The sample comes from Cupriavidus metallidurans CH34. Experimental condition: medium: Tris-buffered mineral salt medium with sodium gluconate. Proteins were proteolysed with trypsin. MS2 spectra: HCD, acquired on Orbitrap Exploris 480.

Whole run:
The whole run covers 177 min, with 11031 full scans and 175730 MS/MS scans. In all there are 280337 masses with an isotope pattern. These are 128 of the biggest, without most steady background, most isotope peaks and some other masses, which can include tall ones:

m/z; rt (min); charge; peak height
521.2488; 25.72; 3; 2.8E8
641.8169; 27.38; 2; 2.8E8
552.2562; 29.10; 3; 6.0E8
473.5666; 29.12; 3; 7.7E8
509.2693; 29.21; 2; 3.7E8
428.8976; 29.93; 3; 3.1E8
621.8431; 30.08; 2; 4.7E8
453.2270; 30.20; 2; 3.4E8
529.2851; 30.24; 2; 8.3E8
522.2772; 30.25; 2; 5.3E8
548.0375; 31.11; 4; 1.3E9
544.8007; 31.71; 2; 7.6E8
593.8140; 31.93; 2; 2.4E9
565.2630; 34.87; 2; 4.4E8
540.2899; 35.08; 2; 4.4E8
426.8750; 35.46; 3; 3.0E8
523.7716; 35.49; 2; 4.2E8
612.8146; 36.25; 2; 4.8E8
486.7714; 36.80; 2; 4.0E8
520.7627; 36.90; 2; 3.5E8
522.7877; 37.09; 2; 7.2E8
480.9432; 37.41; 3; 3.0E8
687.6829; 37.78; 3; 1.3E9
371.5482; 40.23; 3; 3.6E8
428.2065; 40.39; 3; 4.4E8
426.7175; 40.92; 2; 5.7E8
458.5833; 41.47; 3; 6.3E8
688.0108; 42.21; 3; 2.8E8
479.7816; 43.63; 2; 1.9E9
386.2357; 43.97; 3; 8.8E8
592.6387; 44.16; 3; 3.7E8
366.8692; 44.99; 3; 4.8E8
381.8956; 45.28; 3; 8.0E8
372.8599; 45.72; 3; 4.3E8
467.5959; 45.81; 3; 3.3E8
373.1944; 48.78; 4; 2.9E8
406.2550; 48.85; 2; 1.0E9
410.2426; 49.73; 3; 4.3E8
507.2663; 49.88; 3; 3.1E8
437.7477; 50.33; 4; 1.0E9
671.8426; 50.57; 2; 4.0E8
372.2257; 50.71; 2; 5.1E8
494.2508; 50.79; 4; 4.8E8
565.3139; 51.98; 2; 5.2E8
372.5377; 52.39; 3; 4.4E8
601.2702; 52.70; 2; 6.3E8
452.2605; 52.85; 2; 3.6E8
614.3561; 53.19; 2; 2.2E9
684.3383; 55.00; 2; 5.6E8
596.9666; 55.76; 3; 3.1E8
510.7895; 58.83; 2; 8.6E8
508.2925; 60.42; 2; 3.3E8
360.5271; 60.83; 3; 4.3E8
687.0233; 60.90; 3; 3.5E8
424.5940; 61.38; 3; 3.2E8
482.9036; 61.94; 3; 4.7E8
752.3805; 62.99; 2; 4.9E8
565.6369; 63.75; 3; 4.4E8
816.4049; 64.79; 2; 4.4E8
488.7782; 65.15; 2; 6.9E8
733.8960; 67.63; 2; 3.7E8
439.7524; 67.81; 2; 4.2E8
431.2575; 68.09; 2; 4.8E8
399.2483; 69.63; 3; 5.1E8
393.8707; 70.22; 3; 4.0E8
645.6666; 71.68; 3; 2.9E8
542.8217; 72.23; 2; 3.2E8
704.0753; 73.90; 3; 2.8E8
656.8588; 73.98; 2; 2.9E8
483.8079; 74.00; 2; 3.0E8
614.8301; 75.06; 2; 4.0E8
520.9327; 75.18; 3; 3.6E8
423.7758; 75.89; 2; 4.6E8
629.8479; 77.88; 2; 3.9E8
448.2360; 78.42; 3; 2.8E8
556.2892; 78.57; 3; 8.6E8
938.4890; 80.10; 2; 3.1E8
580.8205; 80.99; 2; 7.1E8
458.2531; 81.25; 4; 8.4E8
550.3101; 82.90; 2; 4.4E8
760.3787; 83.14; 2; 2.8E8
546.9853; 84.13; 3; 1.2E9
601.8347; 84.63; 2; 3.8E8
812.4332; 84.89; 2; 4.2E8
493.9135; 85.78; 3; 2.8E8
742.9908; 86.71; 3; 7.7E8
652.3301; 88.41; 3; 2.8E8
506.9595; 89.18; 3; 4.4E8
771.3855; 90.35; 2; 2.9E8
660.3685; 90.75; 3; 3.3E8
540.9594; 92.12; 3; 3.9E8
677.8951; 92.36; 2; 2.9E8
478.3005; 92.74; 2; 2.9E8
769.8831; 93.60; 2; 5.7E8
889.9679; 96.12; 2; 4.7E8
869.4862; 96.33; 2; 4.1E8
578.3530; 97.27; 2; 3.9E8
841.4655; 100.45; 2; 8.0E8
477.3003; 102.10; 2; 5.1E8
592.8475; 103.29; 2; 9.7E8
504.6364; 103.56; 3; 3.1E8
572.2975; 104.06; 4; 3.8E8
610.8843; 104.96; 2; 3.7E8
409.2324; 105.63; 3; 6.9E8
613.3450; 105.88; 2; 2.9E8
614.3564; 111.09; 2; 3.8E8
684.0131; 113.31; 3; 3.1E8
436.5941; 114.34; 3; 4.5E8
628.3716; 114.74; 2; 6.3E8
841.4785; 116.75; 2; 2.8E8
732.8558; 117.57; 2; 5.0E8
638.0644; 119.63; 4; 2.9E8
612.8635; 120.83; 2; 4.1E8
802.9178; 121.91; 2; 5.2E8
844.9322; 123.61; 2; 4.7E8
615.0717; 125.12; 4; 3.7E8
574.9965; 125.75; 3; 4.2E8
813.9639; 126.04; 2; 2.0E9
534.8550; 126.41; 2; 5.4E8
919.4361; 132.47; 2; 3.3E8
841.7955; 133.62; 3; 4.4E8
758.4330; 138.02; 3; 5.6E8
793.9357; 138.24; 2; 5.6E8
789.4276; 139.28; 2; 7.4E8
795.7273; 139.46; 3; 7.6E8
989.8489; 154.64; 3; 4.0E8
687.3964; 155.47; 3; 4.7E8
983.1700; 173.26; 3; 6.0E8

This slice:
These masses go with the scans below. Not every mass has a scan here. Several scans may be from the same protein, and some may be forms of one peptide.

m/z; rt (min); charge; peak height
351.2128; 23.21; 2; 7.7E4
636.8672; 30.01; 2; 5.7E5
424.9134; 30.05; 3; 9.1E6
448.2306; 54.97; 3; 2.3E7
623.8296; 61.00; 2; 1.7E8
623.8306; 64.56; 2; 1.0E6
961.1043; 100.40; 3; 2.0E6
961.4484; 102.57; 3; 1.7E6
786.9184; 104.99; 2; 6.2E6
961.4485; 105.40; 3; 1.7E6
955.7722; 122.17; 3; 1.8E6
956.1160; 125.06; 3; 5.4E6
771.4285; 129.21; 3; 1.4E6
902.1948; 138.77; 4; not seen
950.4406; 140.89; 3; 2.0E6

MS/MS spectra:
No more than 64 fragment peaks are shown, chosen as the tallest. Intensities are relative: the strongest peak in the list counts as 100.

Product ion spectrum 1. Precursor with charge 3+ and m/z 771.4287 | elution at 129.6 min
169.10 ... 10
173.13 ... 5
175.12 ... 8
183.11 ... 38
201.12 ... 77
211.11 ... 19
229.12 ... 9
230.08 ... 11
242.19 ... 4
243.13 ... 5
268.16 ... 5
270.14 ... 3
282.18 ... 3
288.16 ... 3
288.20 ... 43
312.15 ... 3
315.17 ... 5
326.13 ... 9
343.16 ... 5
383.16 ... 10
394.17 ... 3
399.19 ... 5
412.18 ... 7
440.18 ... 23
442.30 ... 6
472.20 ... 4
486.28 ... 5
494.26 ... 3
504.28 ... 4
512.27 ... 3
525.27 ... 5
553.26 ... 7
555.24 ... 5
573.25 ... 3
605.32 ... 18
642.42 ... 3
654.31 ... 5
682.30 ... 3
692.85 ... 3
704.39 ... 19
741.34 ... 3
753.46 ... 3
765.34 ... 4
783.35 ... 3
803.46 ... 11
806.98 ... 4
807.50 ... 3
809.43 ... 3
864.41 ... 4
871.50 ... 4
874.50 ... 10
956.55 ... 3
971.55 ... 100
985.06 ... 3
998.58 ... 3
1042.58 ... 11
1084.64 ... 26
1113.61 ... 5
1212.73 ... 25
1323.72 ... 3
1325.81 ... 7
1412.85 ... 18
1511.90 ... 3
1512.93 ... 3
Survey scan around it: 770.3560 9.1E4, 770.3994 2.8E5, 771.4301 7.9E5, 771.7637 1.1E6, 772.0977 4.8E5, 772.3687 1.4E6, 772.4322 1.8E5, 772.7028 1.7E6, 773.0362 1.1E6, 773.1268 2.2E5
Peptide: EVDGGLETVSIKLPAVVTTDLR
Certainty: 99%
Runners-up: none in contention
From: Electron transfer flavoprotein subunit beta (etfB, Q1LQF3)
Peak identities:
175.12	y1
288.20	y2
504.28	y4
605.32	y5
704.39	y6
803.46	y7
874.50	y8
971.55	y9
486.28	y9++
1084.64	y10
1212.73	y11
1325.81	y12
1412.85	y13
1511.90	y14
806.98	y15++
871.50	y16++
956.55	y18++
985.06	y19++
1042.58	y20++
229.12	b2
211.11	b2-H2O
326.13	b3-H2O
383.16	b4-H2O
440.18	b5-H2O
553.26	b6-H2O
682.30	b7-H2O
783.35	b8-H2O
1323.72	b13-H2O
201.12	a2
169.10	int(PA)
230.08	int(DGG)
242.19	int(IK)
243.13	int(LE)
268.16	int(PAV)
270.14	int(TVS-H2O)
282.18	int(LPA)
288.16	int(TVS)
343.16	int(DGGL)
442.30	int(SIKL)

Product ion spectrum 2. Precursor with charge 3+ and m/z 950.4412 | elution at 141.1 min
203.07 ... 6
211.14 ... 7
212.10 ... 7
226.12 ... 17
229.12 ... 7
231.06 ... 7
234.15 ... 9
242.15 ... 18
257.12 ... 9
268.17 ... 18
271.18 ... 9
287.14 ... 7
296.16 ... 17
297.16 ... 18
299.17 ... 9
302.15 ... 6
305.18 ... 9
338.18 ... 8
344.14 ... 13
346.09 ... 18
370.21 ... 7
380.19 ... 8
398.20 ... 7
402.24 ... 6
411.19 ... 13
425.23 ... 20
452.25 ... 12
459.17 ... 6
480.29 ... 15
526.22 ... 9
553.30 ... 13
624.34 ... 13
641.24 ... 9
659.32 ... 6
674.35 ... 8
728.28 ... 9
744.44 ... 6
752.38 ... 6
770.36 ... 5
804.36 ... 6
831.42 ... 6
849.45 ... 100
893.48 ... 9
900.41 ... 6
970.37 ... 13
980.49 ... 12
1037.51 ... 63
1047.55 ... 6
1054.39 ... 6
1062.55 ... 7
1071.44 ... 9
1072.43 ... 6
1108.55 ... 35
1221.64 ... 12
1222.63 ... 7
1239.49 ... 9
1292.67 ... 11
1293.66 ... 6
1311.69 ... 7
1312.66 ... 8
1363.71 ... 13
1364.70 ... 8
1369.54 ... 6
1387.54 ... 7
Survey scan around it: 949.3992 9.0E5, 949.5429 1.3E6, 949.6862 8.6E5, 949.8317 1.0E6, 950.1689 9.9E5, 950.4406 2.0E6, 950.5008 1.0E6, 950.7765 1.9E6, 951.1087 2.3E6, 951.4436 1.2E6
Peptide: [Gln->pyro-Glu]-QAIDDDSNQTGQMVAALAGMPQATFASK
Certainty: 99%
Runners-up: none in contention
From: Electron transfer flavoprotein subunit beta (etfB, Q1LQF3)
Peak identities:
234.15	y2
305.18	y3
452.25	y4
553.30	y5
624.34	y6
849.45	y8
425.23	y8++
980.49	y9
1037.51	y10
1108.55	y11
1221.64	y12
1292.67	y13
1363.71	y14
296.16	b3
411.19	b4
526.22	b5
641.24	b6
728.28	b7
970.37	b9
1071.44	b10
1387.54	b13
1054.39	b10-NH3
1239.49	b12-NH3
1369.54	b13-H2O
268.17	a3
203.07	int(DS)
226.12	int(PQ)
229.12	int(ID)
231.06	int(DD)
242.15	int(VAA)
287.14	int(QTG)
297.16	int(PQA)
346.09	int(DDD)
398.20	int(PQAT)
459.17	int(IDDD)

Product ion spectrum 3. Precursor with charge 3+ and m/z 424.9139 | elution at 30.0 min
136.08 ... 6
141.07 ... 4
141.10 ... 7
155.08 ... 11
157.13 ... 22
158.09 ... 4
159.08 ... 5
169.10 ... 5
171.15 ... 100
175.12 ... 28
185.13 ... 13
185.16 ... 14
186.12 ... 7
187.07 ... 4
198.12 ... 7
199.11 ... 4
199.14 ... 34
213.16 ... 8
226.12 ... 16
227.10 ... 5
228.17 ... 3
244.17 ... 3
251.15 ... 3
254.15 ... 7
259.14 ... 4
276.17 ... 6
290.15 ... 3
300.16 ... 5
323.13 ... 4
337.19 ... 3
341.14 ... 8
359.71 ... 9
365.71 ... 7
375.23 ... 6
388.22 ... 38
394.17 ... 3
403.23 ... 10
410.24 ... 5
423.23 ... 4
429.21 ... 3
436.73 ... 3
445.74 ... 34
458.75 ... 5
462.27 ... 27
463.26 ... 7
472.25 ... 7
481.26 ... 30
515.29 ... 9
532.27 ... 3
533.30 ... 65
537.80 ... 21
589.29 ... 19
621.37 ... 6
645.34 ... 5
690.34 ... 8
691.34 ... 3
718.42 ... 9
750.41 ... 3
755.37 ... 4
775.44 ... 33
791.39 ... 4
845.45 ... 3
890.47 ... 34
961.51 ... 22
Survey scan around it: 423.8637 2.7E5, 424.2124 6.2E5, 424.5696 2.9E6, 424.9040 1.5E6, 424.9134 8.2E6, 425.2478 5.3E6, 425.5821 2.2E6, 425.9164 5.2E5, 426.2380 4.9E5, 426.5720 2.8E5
Peptide: VVLADGK[Carbamidomethyl]ASVTR
Certainty: 90%
Runners-up: none in contention
From: Electron transfer flavoprotein subunit beta (etfB, Q1LQF3)
Peak identities:
175.12	y1
276.17	y2
375.23	y3
462.27	y4
533.30	y5
718.42	y6
359.71	y6++
775.44	y7
388.22	y7++
890.47	y8
445.74	y8++
961.51	y9
481.26	y9++
537.80	y10++
199.14	b2
158.09	y1-NH3
259.14	y2-NH3
515.29	y5-H2O
436.73	y8-H2O++
472.25	y9-H2O++
171.15	a2
141.07	int(AS-H2O)
157.13	int(LA-CO)
159.08	int(AS)
185.13	int(LA)
185.16	int(VL-CO)
187.07	int(AD)
213.16	int(VL)
300.16	int(LAD)
429.21	int(ADGK[Carbamidomethyl])

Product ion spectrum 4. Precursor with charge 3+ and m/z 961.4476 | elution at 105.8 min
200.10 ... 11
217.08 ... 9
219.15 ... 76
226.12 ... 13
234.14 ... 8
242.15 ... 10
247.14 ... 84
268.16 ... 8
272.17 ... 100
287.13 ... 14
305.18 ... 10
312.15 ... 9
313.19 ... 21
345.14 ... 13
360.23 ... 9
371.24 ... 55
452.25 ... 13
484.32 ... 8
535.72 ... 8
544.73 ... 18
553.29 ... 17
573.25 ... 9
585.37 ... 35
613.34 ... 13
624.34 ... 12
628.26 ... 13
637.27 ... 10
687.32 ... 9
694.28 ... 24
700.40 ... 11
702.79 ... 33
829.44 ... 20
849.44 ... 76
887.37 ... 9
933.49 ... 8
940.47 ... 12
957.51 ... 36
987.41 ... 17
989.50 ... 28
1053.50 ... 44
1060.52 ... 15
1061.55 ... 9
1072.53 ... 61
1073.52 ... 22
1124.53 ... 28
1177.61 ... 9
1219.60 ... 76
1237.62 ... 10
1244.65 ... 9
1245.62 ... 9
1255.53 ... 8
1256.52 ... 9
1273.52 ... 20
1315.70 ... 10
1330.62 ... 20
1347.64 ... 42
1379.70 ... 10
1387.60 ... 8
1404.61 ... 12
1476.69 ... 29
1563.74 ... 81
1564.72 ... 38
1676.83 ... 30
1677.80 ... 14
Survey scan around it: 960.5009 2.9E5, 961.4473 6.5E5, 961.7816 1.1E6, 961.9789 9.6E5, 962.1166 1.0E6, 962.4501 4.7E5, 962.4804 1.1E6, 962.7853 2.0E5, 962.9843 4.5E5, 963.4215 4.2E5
Relative to scan 2, this peptide measures about 33.02 Da heavier. Recurring here: that scan's y2, y3, y4, y5, y6 and y8.
Peptide: QAIDDDSNQTGQMVAALAGM[Oxidation]PQATFASK
Certainty: 99%
Runners-up: none in contention
From: Electron transfer flavoprotein subunit beta (etfB, Q1LQF3)
Peak identities:
234.14	y2
305.18	y3
452.25	y4
553.29	y5
624.34	y6
849.44	y8
1053.50	y10
1124.53	y11
1237.62	y12
1379.70	y14
200.10	b2
313.19	b3
987.41	b9
1273.52	b12
989.50	y10-CH4SO
1219.60	y12-H2O
1244.65	y13-CH4SO
1315.70	y14-CH4SO
1060.52	y21-H2O++
1255.53	b12-H2O
1256.52	b12-NH3
242.15	int(VAA)
287.13	int(QTG)
Likely also present: FVISEQFDQEDTIVPR, 2+, precursor 961.98. Ions: b2 247.14, y2 272.17, y3 371.24, y4 484.32, y5 585.37, y6 700.40, y7 829.44, y11 1347.64, y12 1476.69

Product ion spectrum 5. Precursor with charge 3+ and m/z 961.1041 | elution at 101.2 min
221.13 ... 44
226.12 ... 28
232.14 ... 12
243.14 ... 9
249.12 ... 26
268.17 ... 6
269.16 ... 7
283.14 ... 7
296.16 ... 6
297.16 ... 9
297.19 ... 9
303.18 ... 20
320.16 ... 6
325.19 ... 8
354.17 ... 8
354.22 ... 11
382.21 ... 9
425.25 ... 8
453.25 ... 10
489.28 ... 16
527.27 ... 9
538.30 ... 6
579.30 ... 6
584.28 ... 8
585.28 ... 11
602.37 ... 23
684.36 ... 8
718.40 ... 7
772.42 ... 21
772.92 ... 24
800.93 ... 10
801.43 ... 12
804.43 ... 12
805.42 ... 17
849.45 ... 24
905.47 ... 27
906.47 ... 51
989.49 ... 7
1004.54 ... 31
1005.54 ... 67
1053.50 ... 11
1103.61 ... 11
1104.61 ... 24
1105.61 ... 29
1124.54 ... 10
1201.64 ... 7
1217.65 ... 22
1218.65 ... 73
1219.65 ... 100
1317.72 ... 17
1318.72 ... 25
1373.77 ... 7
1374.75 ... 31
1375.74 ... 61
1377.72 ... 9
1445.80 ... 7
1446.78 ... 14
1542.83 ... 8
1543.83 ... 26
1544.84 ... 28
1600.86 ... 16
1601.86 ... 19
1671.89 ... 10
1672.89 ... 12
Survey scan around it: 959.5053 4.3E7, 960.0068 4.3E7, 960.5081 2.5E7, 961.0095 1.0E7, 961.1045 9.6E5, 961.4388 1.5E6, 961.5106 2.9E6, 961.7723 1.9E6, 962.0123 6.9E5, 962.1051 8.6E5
Against scan 4, the neutral mass is about 1.03 Da lighter. Shared peaks include scan 4's y8, y10 and y11.
Peptide: [Gln->pyro-Glu]-QAIDDDSNQTGQM[Oxidation]VAALAGM[Oxidation]PQATFASK
Certainty: 60%
Runners-up: none in contention
From: Electron transfer flavoprotein subunit beta (etfB, Q1LQF3), if the peptide is right
Peak identities:
849.45	y8
1053.50	y10
1124.54	y11
296.16	b3
268.17	a3
Likely also present: TFAGPAGVNVVTSDISVAGR, 2+, precursor 959.51. Ions: y2 232.14, b2 249.12, y3 303.18, b3 320.16, y5 489.28, y8 804.43, y9 905.47, y10 1004.54, y11 1103.61, y12 1217.65

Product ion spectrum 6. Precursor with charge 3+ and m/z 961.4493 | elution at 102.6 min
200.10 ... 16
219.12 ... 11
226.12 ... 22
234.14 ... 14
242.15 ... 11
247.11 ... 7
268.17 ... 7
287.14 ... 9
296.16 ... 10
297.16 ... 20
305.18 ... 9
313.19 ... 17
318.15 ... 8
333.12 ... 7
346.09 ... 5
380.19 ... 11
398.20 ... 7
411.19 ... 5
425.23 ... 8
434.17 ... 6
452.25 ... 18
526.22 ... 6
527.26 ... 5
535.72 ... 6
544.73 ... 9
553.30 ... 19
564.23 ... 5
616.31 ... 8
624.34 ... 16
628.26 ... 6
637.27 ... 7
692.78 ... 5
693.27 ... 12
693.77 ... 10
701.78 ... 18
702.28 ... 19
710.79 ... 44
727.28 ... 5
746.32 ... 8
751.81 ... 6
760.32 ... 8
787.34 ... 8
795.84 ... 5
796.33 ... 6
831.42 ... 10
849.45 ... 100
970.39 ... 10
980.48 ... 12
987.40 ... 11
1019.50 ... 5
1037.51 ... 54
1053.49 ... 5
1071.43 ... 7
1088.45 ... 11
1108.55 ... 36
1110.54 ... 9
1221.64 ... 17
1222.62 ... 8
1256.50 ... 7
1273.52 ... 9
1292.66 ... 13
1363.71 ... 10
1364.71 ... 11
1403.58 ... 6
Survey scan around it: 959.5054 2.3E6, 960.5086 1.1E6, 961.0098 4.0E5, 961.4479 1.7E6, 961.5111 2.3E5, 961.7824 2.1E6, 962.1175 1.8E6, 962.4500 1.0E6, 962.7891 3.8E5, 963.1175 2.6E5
Same precursor as scan 4, but 3 min earlier. A modification may sit on another residue here, which would move the fragments between the two sites. Shared peaks include that scan's b9, b12, y2, y3, y4, y5, y6 and y8.
Peptide: QAIDDDSNQTGQM[Oxidation]VAALAGMPQATFASK
Certainty: 99%
Runners-up: none in contention
From: Electron transfer flavoprotein subunit beta (etfB, Q1LQF3)
Peak identities:
234.14	y2
305.18	y3
452.25	y4
553.30	y5
624.34	y6
849.45	y8
425.23	y8++
980.48	y9
1037.51	y10
1108.55	y11
1221.64	y12
1292.66	y13
1363.71	y14
200.10	b2
313.19	b3
987.40	b9
1088.45	b10
1273.52	b12
1019.50	y10-H2O
296.16	b3-NH3
411.19	b4-NH3
526.22	b5-NH3
727.28	b7-H2O
1071.43	b10-NH3
1256.50	b12-NH3
219.12	int(M[Oxidation]V-CO)
226.12	int(PQ)
242.15	int(VAA)
247.11	int(M[Oxidation]V)
287.14	int(QTG)
297.16	int(PQA)
318.15	int(M[Oxidation]VA)
333.12	int(GQM[Oxidation])
346.09	int(DDD)
398.20	int(PQAT)
434.17	int(TGQM[Oxidation])
616.31	int(PQATFA)
1364.71	y14 13C

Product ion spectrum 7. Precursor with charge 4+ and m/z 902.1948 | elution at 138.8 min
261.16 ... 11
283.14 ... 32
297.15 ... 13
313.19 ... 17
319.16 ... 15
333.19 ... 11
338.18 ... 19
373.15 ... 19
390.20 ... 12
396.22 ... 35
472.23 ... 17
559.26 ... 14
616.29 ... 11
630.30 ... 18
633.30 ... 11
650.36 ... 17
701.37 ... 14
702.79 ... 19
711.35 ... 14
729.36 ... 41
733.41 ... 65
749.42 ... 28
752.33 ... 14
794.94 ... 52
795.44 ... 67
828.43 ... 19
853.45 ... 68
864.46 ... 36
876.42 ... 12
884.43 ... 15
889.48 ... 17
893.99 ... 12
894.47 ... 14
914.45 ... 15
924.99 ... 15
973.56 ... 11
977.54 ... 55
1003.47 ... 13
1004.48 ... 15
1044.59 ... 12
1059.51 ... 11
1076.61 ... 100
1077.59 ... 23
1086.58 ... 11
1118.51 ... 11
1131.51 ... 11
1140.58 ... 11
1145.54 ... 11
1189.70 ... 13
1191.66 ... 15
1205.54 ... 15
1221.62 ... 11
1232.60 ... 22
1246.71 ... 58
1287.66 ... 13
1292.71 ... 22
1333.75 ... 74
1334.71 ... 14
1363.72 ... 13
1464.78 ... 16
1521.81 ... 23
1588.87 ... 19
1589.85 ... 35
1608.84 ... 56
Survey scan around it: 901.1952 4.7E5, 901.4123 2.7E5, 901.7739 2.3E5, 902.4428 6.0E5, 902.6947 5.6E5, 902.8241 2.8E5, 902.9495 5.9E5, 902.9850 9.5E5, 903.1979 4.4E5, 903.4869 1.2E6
Peptide: QAIDDDSNQTGQMVAALAGMPQATFASK[Carbamidomethyl]VVLADGK
Certainty: 35%
Runners-up: none in contention
From: Electron transfer flavoprotein subunit beta (etfB, Q1LQF3), if the peptide is right
Peak identities:
319.16	y3
390.20	y4
973.56	y9
1044.59	y10
1191.66	y11
1292.71	y12
1588.87	y15
794.94	y15++
313.19	b3
795.44	y15++ 13C

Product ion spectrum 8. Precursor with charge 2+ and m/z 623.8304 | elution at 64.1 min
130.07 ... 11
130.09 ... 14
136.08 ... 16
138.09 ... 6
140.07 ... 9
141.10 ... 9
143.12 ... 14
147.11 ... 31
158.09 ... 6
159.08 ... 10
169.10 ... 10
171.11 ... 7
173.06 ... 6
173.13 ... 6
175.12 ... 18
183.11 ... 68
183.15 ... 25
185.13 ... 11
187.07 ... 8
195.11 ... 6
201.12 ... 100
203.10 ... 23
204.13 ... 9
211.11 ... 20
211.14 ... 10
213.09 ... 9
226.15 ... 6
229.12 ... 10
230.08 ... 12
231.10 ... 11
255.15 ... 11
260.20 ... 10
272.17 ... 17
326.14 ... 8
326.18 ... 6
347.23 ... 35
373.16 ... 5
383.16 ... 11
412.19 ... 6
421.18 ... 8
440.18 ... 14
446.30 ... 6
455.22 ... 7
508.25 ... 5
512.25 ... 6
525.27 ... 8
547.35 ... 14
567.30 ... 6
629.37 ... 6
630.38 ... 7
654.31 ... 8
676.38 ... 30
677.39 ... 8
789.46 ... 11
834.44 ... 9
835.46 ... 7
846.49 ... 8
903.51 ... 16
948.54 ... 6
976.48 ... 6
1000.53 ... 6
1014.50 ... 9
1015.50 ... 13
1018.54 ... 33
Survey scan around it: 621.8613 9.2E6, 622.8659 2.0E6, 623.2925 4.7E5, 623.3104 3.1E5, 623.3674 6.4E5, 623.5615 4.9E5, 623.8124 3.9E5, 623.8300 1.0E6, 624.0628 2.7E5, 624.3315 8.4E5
Compared with scan 1, the neutral mass is about 1065.62 Da lighter. Recurring here: scan 1's b2. Shifted by that mass: scan 1's y11 to 147.11 (y1 here), y12 to 260.20 (y2 here), y13 to 347.23 (y3 here), y14 to 446.30 (y4 here).
Peptide: EVDGGLETVSIK
Certainty: 99%
Runners-up: none in contention
From: Electron transfer flavoprotein subunit beta (etfB, Q1LQF3)
Peak identities:
147.11	y1
260.20	y2
347.23	y3
446.30	y4
547.35	y5
676.38	y6
789.46	y7
846.49	y8
903.51	y9
1018.54	y10
229.12	b2
130.09	y1-NH3
1000.53	y10-H2O
211.11	b2-H2O
326.14	b3-H2O
383.16	b4-H2O
440.18	b5-H2O
201.12	a2
143.12	int(GL-CO)
171.11	int(GL)
173.06	int(DG)
203.10	int(ET-CO)
213.09	int(ET-H2O)
230.08	int(DGG)
231.10	int(ET)

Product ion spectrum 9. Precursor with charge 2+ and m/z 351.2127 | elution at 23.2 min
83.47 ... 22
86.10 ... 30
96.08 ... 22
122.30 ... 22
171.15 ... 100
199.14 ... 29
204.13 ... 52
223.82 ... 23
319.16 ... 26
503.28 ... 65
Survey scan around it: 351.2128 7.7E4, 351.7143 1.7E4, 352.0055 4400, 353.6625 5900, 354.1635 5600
Relative to scan 3, the neutral mass is about 571.31 Da lighter. The peaks in common include scan 3's b2. Shifted by that mass: that scan's y7 to 204.13 (y2 here), y8 to 319.16 (y3 here).
Peptide: VVLADGK
Certainty: 95%
Runners-up: none in contention
From: Electron transfer flavoprotein subunit beta (etfB, Q1LQF3)
Peak identities:
204.13	y2
319.16	y3
503.28	y5
199.14	b2
171.15	a2
86.10	imm L/I

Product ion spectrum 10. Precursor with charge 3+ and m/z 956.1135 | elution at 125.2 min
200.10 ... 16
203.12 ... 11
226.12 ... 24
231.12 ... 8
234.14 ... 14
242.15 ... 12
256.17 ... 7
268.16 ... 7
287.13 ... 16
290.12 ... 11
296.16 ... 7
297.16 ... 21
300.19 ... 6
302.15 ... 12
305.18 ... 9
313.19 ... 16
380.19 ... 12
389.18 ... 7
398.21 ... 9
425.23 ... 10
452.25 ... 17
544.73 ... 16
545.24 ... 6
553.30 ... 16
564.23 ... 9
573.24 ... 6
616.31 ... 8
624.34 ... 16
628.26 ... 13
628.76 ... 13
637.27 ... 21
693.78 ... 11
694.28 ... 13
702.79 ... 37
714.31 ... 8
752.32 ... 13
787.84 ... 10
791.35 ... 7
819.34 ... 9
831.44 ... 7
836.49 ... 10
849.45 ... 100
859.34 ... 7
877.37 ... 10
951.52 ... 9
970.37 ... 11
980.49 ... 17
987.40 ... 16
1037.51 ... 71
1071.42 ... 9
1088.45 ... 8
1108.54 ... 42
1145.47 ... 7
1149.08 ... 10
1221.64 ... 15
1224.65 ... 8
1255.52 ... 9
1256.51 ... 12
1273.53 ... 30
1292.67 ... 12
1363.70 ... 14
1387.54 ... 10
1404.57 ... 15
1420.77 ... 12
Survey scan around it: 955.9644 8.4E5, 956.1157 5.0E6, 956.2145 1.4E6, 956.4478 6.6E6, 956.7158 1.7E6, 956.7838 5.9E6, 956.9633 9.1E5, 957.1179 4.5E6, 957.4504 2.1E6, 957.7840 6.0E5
Compared with scan 4, this peptide measures about 16.00 Da lighter. Shared peaks include scan 4's b9, b12, y2, y3, y4, y5, y6 and y8. Moved by the same mass: that scan's y10 to 1037.51, y11 to 1108.54, y12 to 1221.64, y14 to 1363.70.
Peptide: QAIDDDSNQTGQMVAALAGMPQATFASK
Certainty: 99%
Runners-up: none in contention
From: Electron transfer flavoprotein subunit beta (etfB, Q1LQF3)
Peak identities:
234.14	y2
305.18	y3
452.25	y4
553.30	y5
624.34	y6
849.45	y8
425.23	y8++
980.49	y9
1037.51	y10
1108.54	y11
1221.64	y12
1292.67	y13
1363.70	y14
200.10	b2
313.19	b3
859.34	b8
987.40	b9
1088.45	b10
1145.47	b11
1273.53	b12
1404.57	b13
831.44	y8-H2O
296.16	b3-NH3
970.37	b9-NH3
1071.42	b10-NH3
1255.52	b12-H2O
1256.51	b12-NH3
1387.54	b13-NH3
203.12	int(MV-CO)
226.12	int(PQ)
231.12	int(MV)
242.15	int(VAA)
256.17	int(AAL)
287.13	int(QTG)
297.16	int(PQA)
302.15	int(MVA)
398.21	int(PQAT)
616.31	int(PQATFA)

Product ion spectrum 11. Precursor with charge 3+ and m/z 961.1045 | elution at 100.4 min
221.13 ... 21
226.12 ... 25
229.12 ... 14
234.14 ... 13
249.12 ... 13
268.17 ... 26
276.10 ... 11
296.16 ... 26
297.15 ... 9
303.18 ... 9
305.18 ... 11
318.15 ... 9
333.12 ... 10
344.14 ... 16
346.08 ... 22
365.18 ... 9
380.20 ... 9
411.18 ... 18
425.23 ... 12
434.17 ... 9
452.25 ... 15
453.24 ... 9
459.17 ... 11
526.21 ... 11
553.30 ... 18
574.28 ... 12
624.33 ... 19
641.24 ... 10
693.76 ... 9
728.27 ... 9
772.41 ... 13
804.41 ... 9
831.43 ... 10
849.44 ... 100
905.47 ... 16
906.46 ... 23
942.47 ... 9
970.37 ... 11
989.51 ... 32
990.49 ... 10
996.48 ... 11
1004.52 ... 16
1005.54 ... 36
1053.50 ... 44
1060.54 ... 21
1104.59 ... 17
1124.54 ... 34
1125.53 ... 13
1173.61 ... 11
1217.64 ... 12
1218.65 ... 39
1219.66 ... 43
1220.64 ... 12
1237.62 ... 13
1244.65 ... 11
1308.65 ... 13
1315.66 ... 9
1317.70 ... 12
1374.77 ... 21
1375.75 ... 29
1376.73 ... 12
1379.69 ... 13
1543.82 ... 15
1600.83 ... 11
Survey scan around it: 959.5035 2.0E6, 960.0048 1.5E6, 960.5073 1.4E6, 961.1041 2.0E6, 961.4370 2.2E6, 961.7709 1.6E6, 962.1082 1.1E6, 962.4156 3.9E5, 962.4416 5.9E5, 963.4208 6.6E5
Relative to scan 4, the neutral mass is about 1.03 Da lighter. Shared peaks include that scan's y4, y5, y6, y8, y10, y11, y12 and y14.
Peptide: [Gln->pyro-Glu]-QAIDDDSNQTGQM[Oxidation]VAALAGM[Oxidation]PQATFASK
Certainty: 99%
Runners-up: none in contention
From: Electron transfer flavoprotein subunit beta (etfB, Q1LQF3)
Peak identities:
234.14	y2
305.18	y3
452.25	y4
553.30	y5
624.33	y6
849.44	y8
425.23	y8++
996.48	y9
1053.50	y10
1124.54	y11
1237.62	y12
1308.65	y13
1379.69	y14
296.16	b3
411.18	b4
526.21	b5
641.24	b6
728.27	b7
970.37	b9
831.43	y8-H2O
989.51	y10-CH4SO
1060.54	y11-CH4SO
804.41	y16-H2O++
268.17	a3
221.13	int(TF-CO)
226.12	int(PQ)
229.12	int(ID)
249.12	int(TF)
276.10	int(QM[Oxidation])
297.15	int(PQA)
318.15	int(M[Oxidation]VA)
333.12	int(GQM[Oxidation])
344.14	int(IDD)
346.08	int(DDD)
434.17	int(TGQM[Oxidation])
459.17	int(IDDD)

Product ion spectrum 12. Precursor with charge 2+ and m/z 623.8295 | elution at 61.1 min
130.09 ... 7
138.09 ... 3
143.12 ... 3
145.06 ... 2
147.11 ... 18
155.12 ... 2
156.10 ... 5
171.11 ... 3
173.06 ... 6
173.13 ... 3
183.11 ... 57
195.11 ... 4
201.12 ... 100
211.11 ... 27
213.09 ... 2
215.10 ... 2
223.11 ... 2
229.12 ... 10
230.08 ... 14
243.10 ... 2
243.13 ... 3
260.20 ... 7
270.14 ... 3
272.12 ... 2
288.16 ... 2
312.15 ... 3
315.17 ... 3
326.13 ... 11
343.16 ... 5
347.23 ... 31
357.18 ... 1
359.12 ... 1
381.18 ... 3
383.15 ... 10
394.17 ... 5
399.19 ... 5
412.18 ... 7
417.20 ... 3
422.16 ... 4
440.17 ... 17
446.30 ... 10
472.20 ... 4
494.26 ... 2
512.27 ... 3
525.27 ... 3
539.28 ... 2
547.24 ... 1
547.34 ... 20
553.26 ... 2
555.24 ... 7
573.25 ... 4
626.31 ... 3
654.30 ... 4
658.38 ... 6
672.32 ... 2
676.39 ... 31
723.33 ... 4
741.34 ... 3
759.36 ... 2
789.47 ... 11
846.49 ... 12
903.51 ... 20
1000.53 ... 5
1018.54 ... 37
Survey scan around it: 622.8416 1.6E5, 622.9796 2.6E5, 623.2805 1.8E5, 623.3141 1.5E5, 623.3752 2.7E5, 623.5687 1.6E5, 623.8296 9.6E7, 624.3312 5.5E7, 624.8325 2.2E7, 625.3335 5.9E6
The same precursor as scan 8, but 3 min earlier. Shared peaks include scan 8's y3, y4, y5, y6, y7, y8, y9 and y10.
Peptide: EVDGGLETVSIK
Certainty: 99%
Runners-up: none in contention
From: Electron transfer flavoprotein subunit beta (etfB, Q1LQF3)
Peak identities:
147.11	y1
260.20	y2
347.23	y3
446.30	y4
547.34	y5
676.39	y6
789.47	y7
846.49	y8
903.51	y9
1018.54	y10
229.12	b2
130.09	y1-NH3
658.38	y6-H2O
1000.53	y10-H2O
211.11	b2-H2O
326.13	b3-H2O
383.15	b4-H2O
440.17	b5-H2O
553.26	b6-H2O
201.12	a2
143.12	int(GL-CO)
145.06	int(DG-CO)
171.11	int(GL)
173.06	int(DG)
215.10	int(VD)
230.08	int(DGG)
243.13	int(LE)
270.14	int(TVS-H2O)
272.12	int(VDG)
288.16	int(TVS)
343.16	int(DGGL)
357.18	int(GGLE)
417.20	int(ETVS)

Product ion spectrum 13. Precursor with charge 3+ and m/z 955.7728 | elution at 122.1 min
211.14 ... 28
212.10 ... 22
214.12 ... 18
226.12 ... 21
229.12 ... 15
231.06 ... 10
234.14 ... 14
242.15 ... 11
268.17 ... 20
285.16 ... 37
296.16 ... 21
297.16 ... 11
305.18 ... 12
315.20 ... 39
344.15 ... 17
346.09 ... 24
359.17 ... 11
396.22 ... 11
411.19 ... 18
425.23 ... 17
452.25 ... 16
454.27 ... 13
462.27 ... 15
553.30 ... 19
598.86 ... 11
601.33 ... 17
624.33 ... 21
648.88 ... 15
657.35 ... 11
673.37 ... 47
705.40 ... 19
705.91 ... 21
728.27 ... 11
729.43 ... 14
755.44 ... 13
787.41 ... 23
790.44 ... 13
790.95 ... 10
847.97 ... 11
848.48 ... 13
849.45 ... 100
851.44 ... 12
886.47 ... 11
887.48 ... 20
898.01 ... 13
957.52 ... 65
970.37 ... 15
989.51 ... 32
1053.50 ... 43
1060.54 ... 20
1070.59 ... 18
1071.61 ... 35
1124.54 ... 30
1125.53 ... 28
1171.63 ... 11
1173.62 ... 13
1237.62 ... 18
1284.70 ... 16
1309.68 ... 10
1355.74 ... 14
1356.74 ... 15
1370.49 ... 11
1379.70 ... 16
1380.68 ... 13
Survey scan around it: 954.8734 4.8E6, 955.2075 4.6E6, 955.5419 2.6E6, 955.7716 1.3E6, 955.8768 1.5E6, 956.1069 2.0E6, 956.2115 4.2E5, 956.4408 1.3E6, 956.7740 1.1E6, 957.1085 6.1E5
Compared with scan 11, this peptide measures about 16.00 Da lighter. The peaks in common include scan 11's y4, y6, y8, y8++, y10, y11, y12 and y14.
Peptide: [Gln->pyro-Glu]-QAIDDDSNQTGQMVAALAGM[Oxidation]PQATFASK
Certainty: 99%
Runners-up: none in contention
From: Electron transfer flavoprotein subunit beta (etfB, Q1LQF3)
Peak identities:
234.14	y2
305.18	y3
452.25	y4
624.33	y6
849.45	y8
425.23	y8++
1053.50	y10
1124.54	y11
1237.62	y12
1379.70	y14
296.16	b3
411.19	b4
728.27	b7
970.37	b9
1060.54	y11-CH4SO
1173.62	y12-CH4SO
268.17	a3
242.15	int(VAA)
297.16	int(PQA)
344.15	int(IDD)
346.09	int(DDD)
359.17	int(QMV)

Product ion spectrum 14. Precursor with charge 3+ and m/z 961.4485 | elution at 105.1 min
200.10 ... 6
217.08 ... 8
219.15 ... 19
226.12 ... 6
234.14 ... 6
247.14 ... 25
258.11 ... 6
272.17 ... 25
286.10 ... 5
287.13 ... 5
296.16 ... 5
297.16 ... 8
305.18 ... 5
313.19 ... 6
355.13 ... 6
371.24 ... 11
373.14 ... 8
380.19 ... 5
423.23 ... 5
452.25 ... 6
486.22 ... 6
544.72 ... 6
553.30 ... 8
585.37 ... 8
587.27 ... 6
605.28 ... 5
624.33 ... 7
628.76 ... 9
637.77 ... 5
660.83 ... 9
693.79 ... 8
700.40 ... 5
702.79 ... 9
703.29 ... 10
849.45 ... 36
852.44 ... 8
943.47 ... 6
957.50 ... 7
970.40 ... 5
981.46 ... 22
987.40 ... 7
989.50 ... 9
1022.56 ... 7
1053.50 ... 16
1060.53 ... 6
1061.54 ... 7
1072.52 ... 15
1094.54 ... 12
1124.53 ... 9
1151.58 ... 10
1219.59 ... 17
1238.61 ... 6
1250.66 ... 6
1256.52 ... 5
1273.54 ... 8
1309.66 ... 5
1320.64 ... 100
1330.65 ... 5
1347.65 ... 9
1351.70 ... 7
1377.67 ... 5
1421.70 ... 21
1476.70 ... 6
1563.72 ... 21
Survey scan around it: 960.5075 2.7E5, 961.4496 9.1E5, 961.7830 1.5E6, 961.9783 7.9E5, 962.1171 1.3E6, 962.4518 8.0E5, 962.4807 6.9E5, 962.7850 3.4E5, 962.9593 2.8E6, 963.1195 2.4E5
Same precursor as scan 6, but 2 min later. A modification may sit on another residue here, which would move the fragments between the two sites. Recurring here: that scan's b9, b12, y2, y3, y4, y5, y6 and y8.
Peptide: QAIDDDSNQTGQMVAALAGM[Oxidation]PQATFASK
Certainty: 90%
Runners-up: none in contention
From: Electron transfer flavoprotein subunit beta (etfB, Q1LQF3)
Peak identities:
234.14	y2
305.18	y3
452.25	y4
553.30	y5
624.33	y6
849.45	y8
1053.50	y10
1124.53	y11
1377.67	y27++
200.10	b2
313.19	b3
987.40	b9
1273.54	b12
989.50	y10-CH4SO
1219.59	y12-H2O
1060.53	y21-H2O++
296.16	b3-NH3
1256.52	b12-NH3
287.13	int(QTG)
297.16	int(PQA)
Likely also present: FVISEQFDQEDTIVPR, 2+, precursor 961.98. Ions: b2 247.14, y2 272.17, y3 371.24, y5 585.37, y6 700.40, y8 957.50, y9 1072.52, y11 1347.65, y12 1476.70, y13 1563.72

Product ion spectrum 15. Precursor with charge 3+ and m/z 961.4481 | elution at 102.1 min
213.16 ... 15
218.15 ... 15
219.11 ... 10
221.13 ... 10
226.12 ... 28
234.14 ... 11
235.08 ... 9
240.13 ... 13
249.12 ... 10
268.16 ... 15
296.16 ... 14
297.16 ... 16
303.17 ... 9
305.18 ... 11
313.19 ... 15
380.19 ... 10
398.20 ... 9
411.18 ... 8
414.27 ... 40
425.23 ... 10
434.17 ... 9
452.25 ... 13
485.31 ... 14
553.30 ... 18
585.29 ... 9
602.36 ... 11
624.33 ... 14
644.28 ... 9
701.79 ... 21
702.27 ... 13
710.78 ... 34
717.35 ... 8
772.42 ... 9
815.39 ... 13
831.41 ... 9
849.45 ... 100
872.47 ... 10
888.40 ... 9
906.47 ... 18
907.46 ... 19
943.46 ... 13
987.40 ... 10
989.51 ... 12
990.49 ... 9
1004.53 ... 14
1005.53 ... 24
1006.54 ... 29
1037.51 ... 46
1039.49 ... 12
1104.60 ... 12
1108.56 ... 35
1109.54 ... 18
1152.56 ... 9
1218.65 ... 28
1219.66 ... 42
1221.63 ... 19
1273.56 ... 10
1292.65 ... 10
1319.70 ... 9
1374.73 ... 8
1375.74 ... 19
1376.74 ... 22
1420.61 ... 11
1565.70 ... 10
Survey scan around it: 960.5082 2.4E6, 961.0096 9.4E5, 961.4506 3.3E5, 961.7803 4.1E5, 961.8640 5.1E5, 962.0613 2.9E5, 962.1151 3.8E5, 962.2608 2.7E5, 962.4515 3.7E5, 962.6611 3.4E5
Same precursor as scan 14, but 3 min earlier. A modification may sit on another residue here, which would move the fragments between the two sites. The peaks in common include that scan's b3, b9, y2, y3, y4, y5, y6 and y8.
Peptide: QAIDDDSNQTGQM[Oxidation]VAALAGMPQATFASK
Certainty: 90%
Runners-up: none in contention
From: Electron transfer flavoprotein subunit beta (etfB, Q1LQF3)
Peak identities:
234.14	y2
305.18	y3
452.25	y4
553.30	y5
624.33	y6
849.45	y8
425.23	y8++
1037.51	y10
1108.56	y11
1221.63	y12
1292.65	y13
313.19	b3
987.40	b9
296.16	b3-NH3
411.18	b4-NH3
297.16	int(PQA)
398.20	int(PQAT)
434.17	int(TGQM[Oxidation])

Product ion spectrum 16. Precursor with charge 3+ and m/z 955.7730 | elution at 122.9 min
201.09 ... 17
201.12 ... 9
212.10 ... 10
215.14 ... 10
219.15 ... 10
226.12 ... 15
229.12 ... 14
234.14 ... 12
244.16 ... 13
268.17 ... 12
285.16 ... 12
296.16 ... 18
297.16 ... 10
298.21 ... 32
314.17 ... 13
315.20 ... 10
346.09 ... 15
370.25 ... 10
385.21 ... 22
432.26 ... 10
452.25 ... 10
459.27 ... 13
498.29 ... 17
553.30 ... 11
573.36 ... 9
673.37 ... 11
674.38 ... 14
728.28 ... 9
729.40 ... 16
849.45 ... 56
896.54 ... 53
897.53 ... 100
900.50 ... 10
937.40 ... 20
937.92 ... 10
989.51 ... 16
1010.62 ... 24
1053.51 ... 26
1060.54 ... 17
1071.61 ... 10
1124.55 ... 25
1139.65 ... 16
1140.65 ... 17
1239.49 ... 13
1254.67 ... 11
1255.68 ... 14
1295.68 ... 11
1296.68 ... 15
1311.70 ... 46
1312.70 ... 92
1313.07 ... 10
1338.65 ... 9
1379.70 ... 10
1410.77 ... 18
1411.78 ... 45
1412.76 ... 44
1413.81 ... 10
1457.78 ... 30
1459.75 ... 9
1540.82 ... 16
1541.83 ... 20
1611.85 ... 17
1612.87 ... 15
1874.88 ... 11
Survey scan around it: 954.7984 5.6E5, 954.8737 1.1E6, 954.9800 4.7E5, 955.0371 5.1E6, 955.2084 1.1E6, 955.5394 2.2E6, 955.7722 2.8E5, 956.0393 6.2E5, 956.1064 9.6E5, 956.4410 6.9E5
The same precursor as scan 13. Recurring here: that scan's b3, b7, y2, y4, y8, y10, y11 and y14.
Peptide: [Gln->pyro-Glu]-QAIDDDSNQTGQMVAALAGM[Oxidation]PQATFASK
Certainty: 90%
Runners-up: none in contention
From: Electron transfer flavoprotein subunit beta (etfB, Q1LQF3)
Peak identities:
234.14	y2
452.25	y4
553.30	y5
849.45	y8
1053.51	y10
1124.55	y11
1379.70	y14
296.16	b3
728.28	b7
989.51	y10-CH4SO
1060.54	y11-CH4SO
1239.49	b12-NH3
268.17	a3

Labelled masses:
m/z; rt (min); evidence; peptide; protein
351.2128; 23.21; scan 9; VVLADGK; etfB
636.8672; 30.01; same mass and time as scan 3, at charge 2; VVLADGK[Carbamidomethyl]ASVTR; etfB
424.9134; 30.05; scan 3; VVLADGK[Carbamidomethyl]ASVTR; etfB
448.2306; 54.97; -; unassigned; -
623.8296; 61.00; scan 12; EVDGGLETVSIK; etfB
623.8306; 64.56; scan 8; EVDGGLETVSIK; etfB
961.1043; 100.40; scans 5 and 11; [Gln->pyro-Glu]-QAIDDDSNQTGQM[Oxidation]VAALAGM[Oxidation]PQATFASK; etfB
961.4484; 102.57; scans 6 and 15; QAIDDDSNQTGQM[Oxidation]VAALAGMPQATFASK; etfB
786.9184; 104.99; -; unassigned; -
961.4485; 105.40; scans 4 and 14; QAIDDDSNQTGQMVAALAGM[Oxidation]PQATFASK; etfB
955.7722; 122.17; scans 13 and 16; [Gln->pyro-Glu]-QAIDDDSNQTGQMVAALAGM[Oxidation]PQATFASK; etfB
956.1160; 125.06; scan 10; QAIDDDSNQTGQMVAALAGMPQATFASK; etfB
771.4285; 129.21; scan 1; EVDGGLETVSIKLPAVVTTDLR; etfB
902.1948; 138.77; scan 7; QAIDDDSNQTGQMVAALAGMPQATFASK[Carbamidomethyl]VVLADGK (only a guess); etfB, if the peptide is right
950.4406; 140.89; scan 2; [Gln->pyro-Glu]-QAIDDDSNQTGQMVAALAGMPQATFASK; etfB

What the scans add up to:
- Scans 1, 2, 3, 4, 6, 8, 9, 10, 11, 12, 13, 14, 15 and 16: 5 peptides of Electron transfer flavoprotein subunit beta (etfB, Q1LQF3). These scans cover residues 136-197 of its 267 residues. Scans 5 and 7 may belong here too.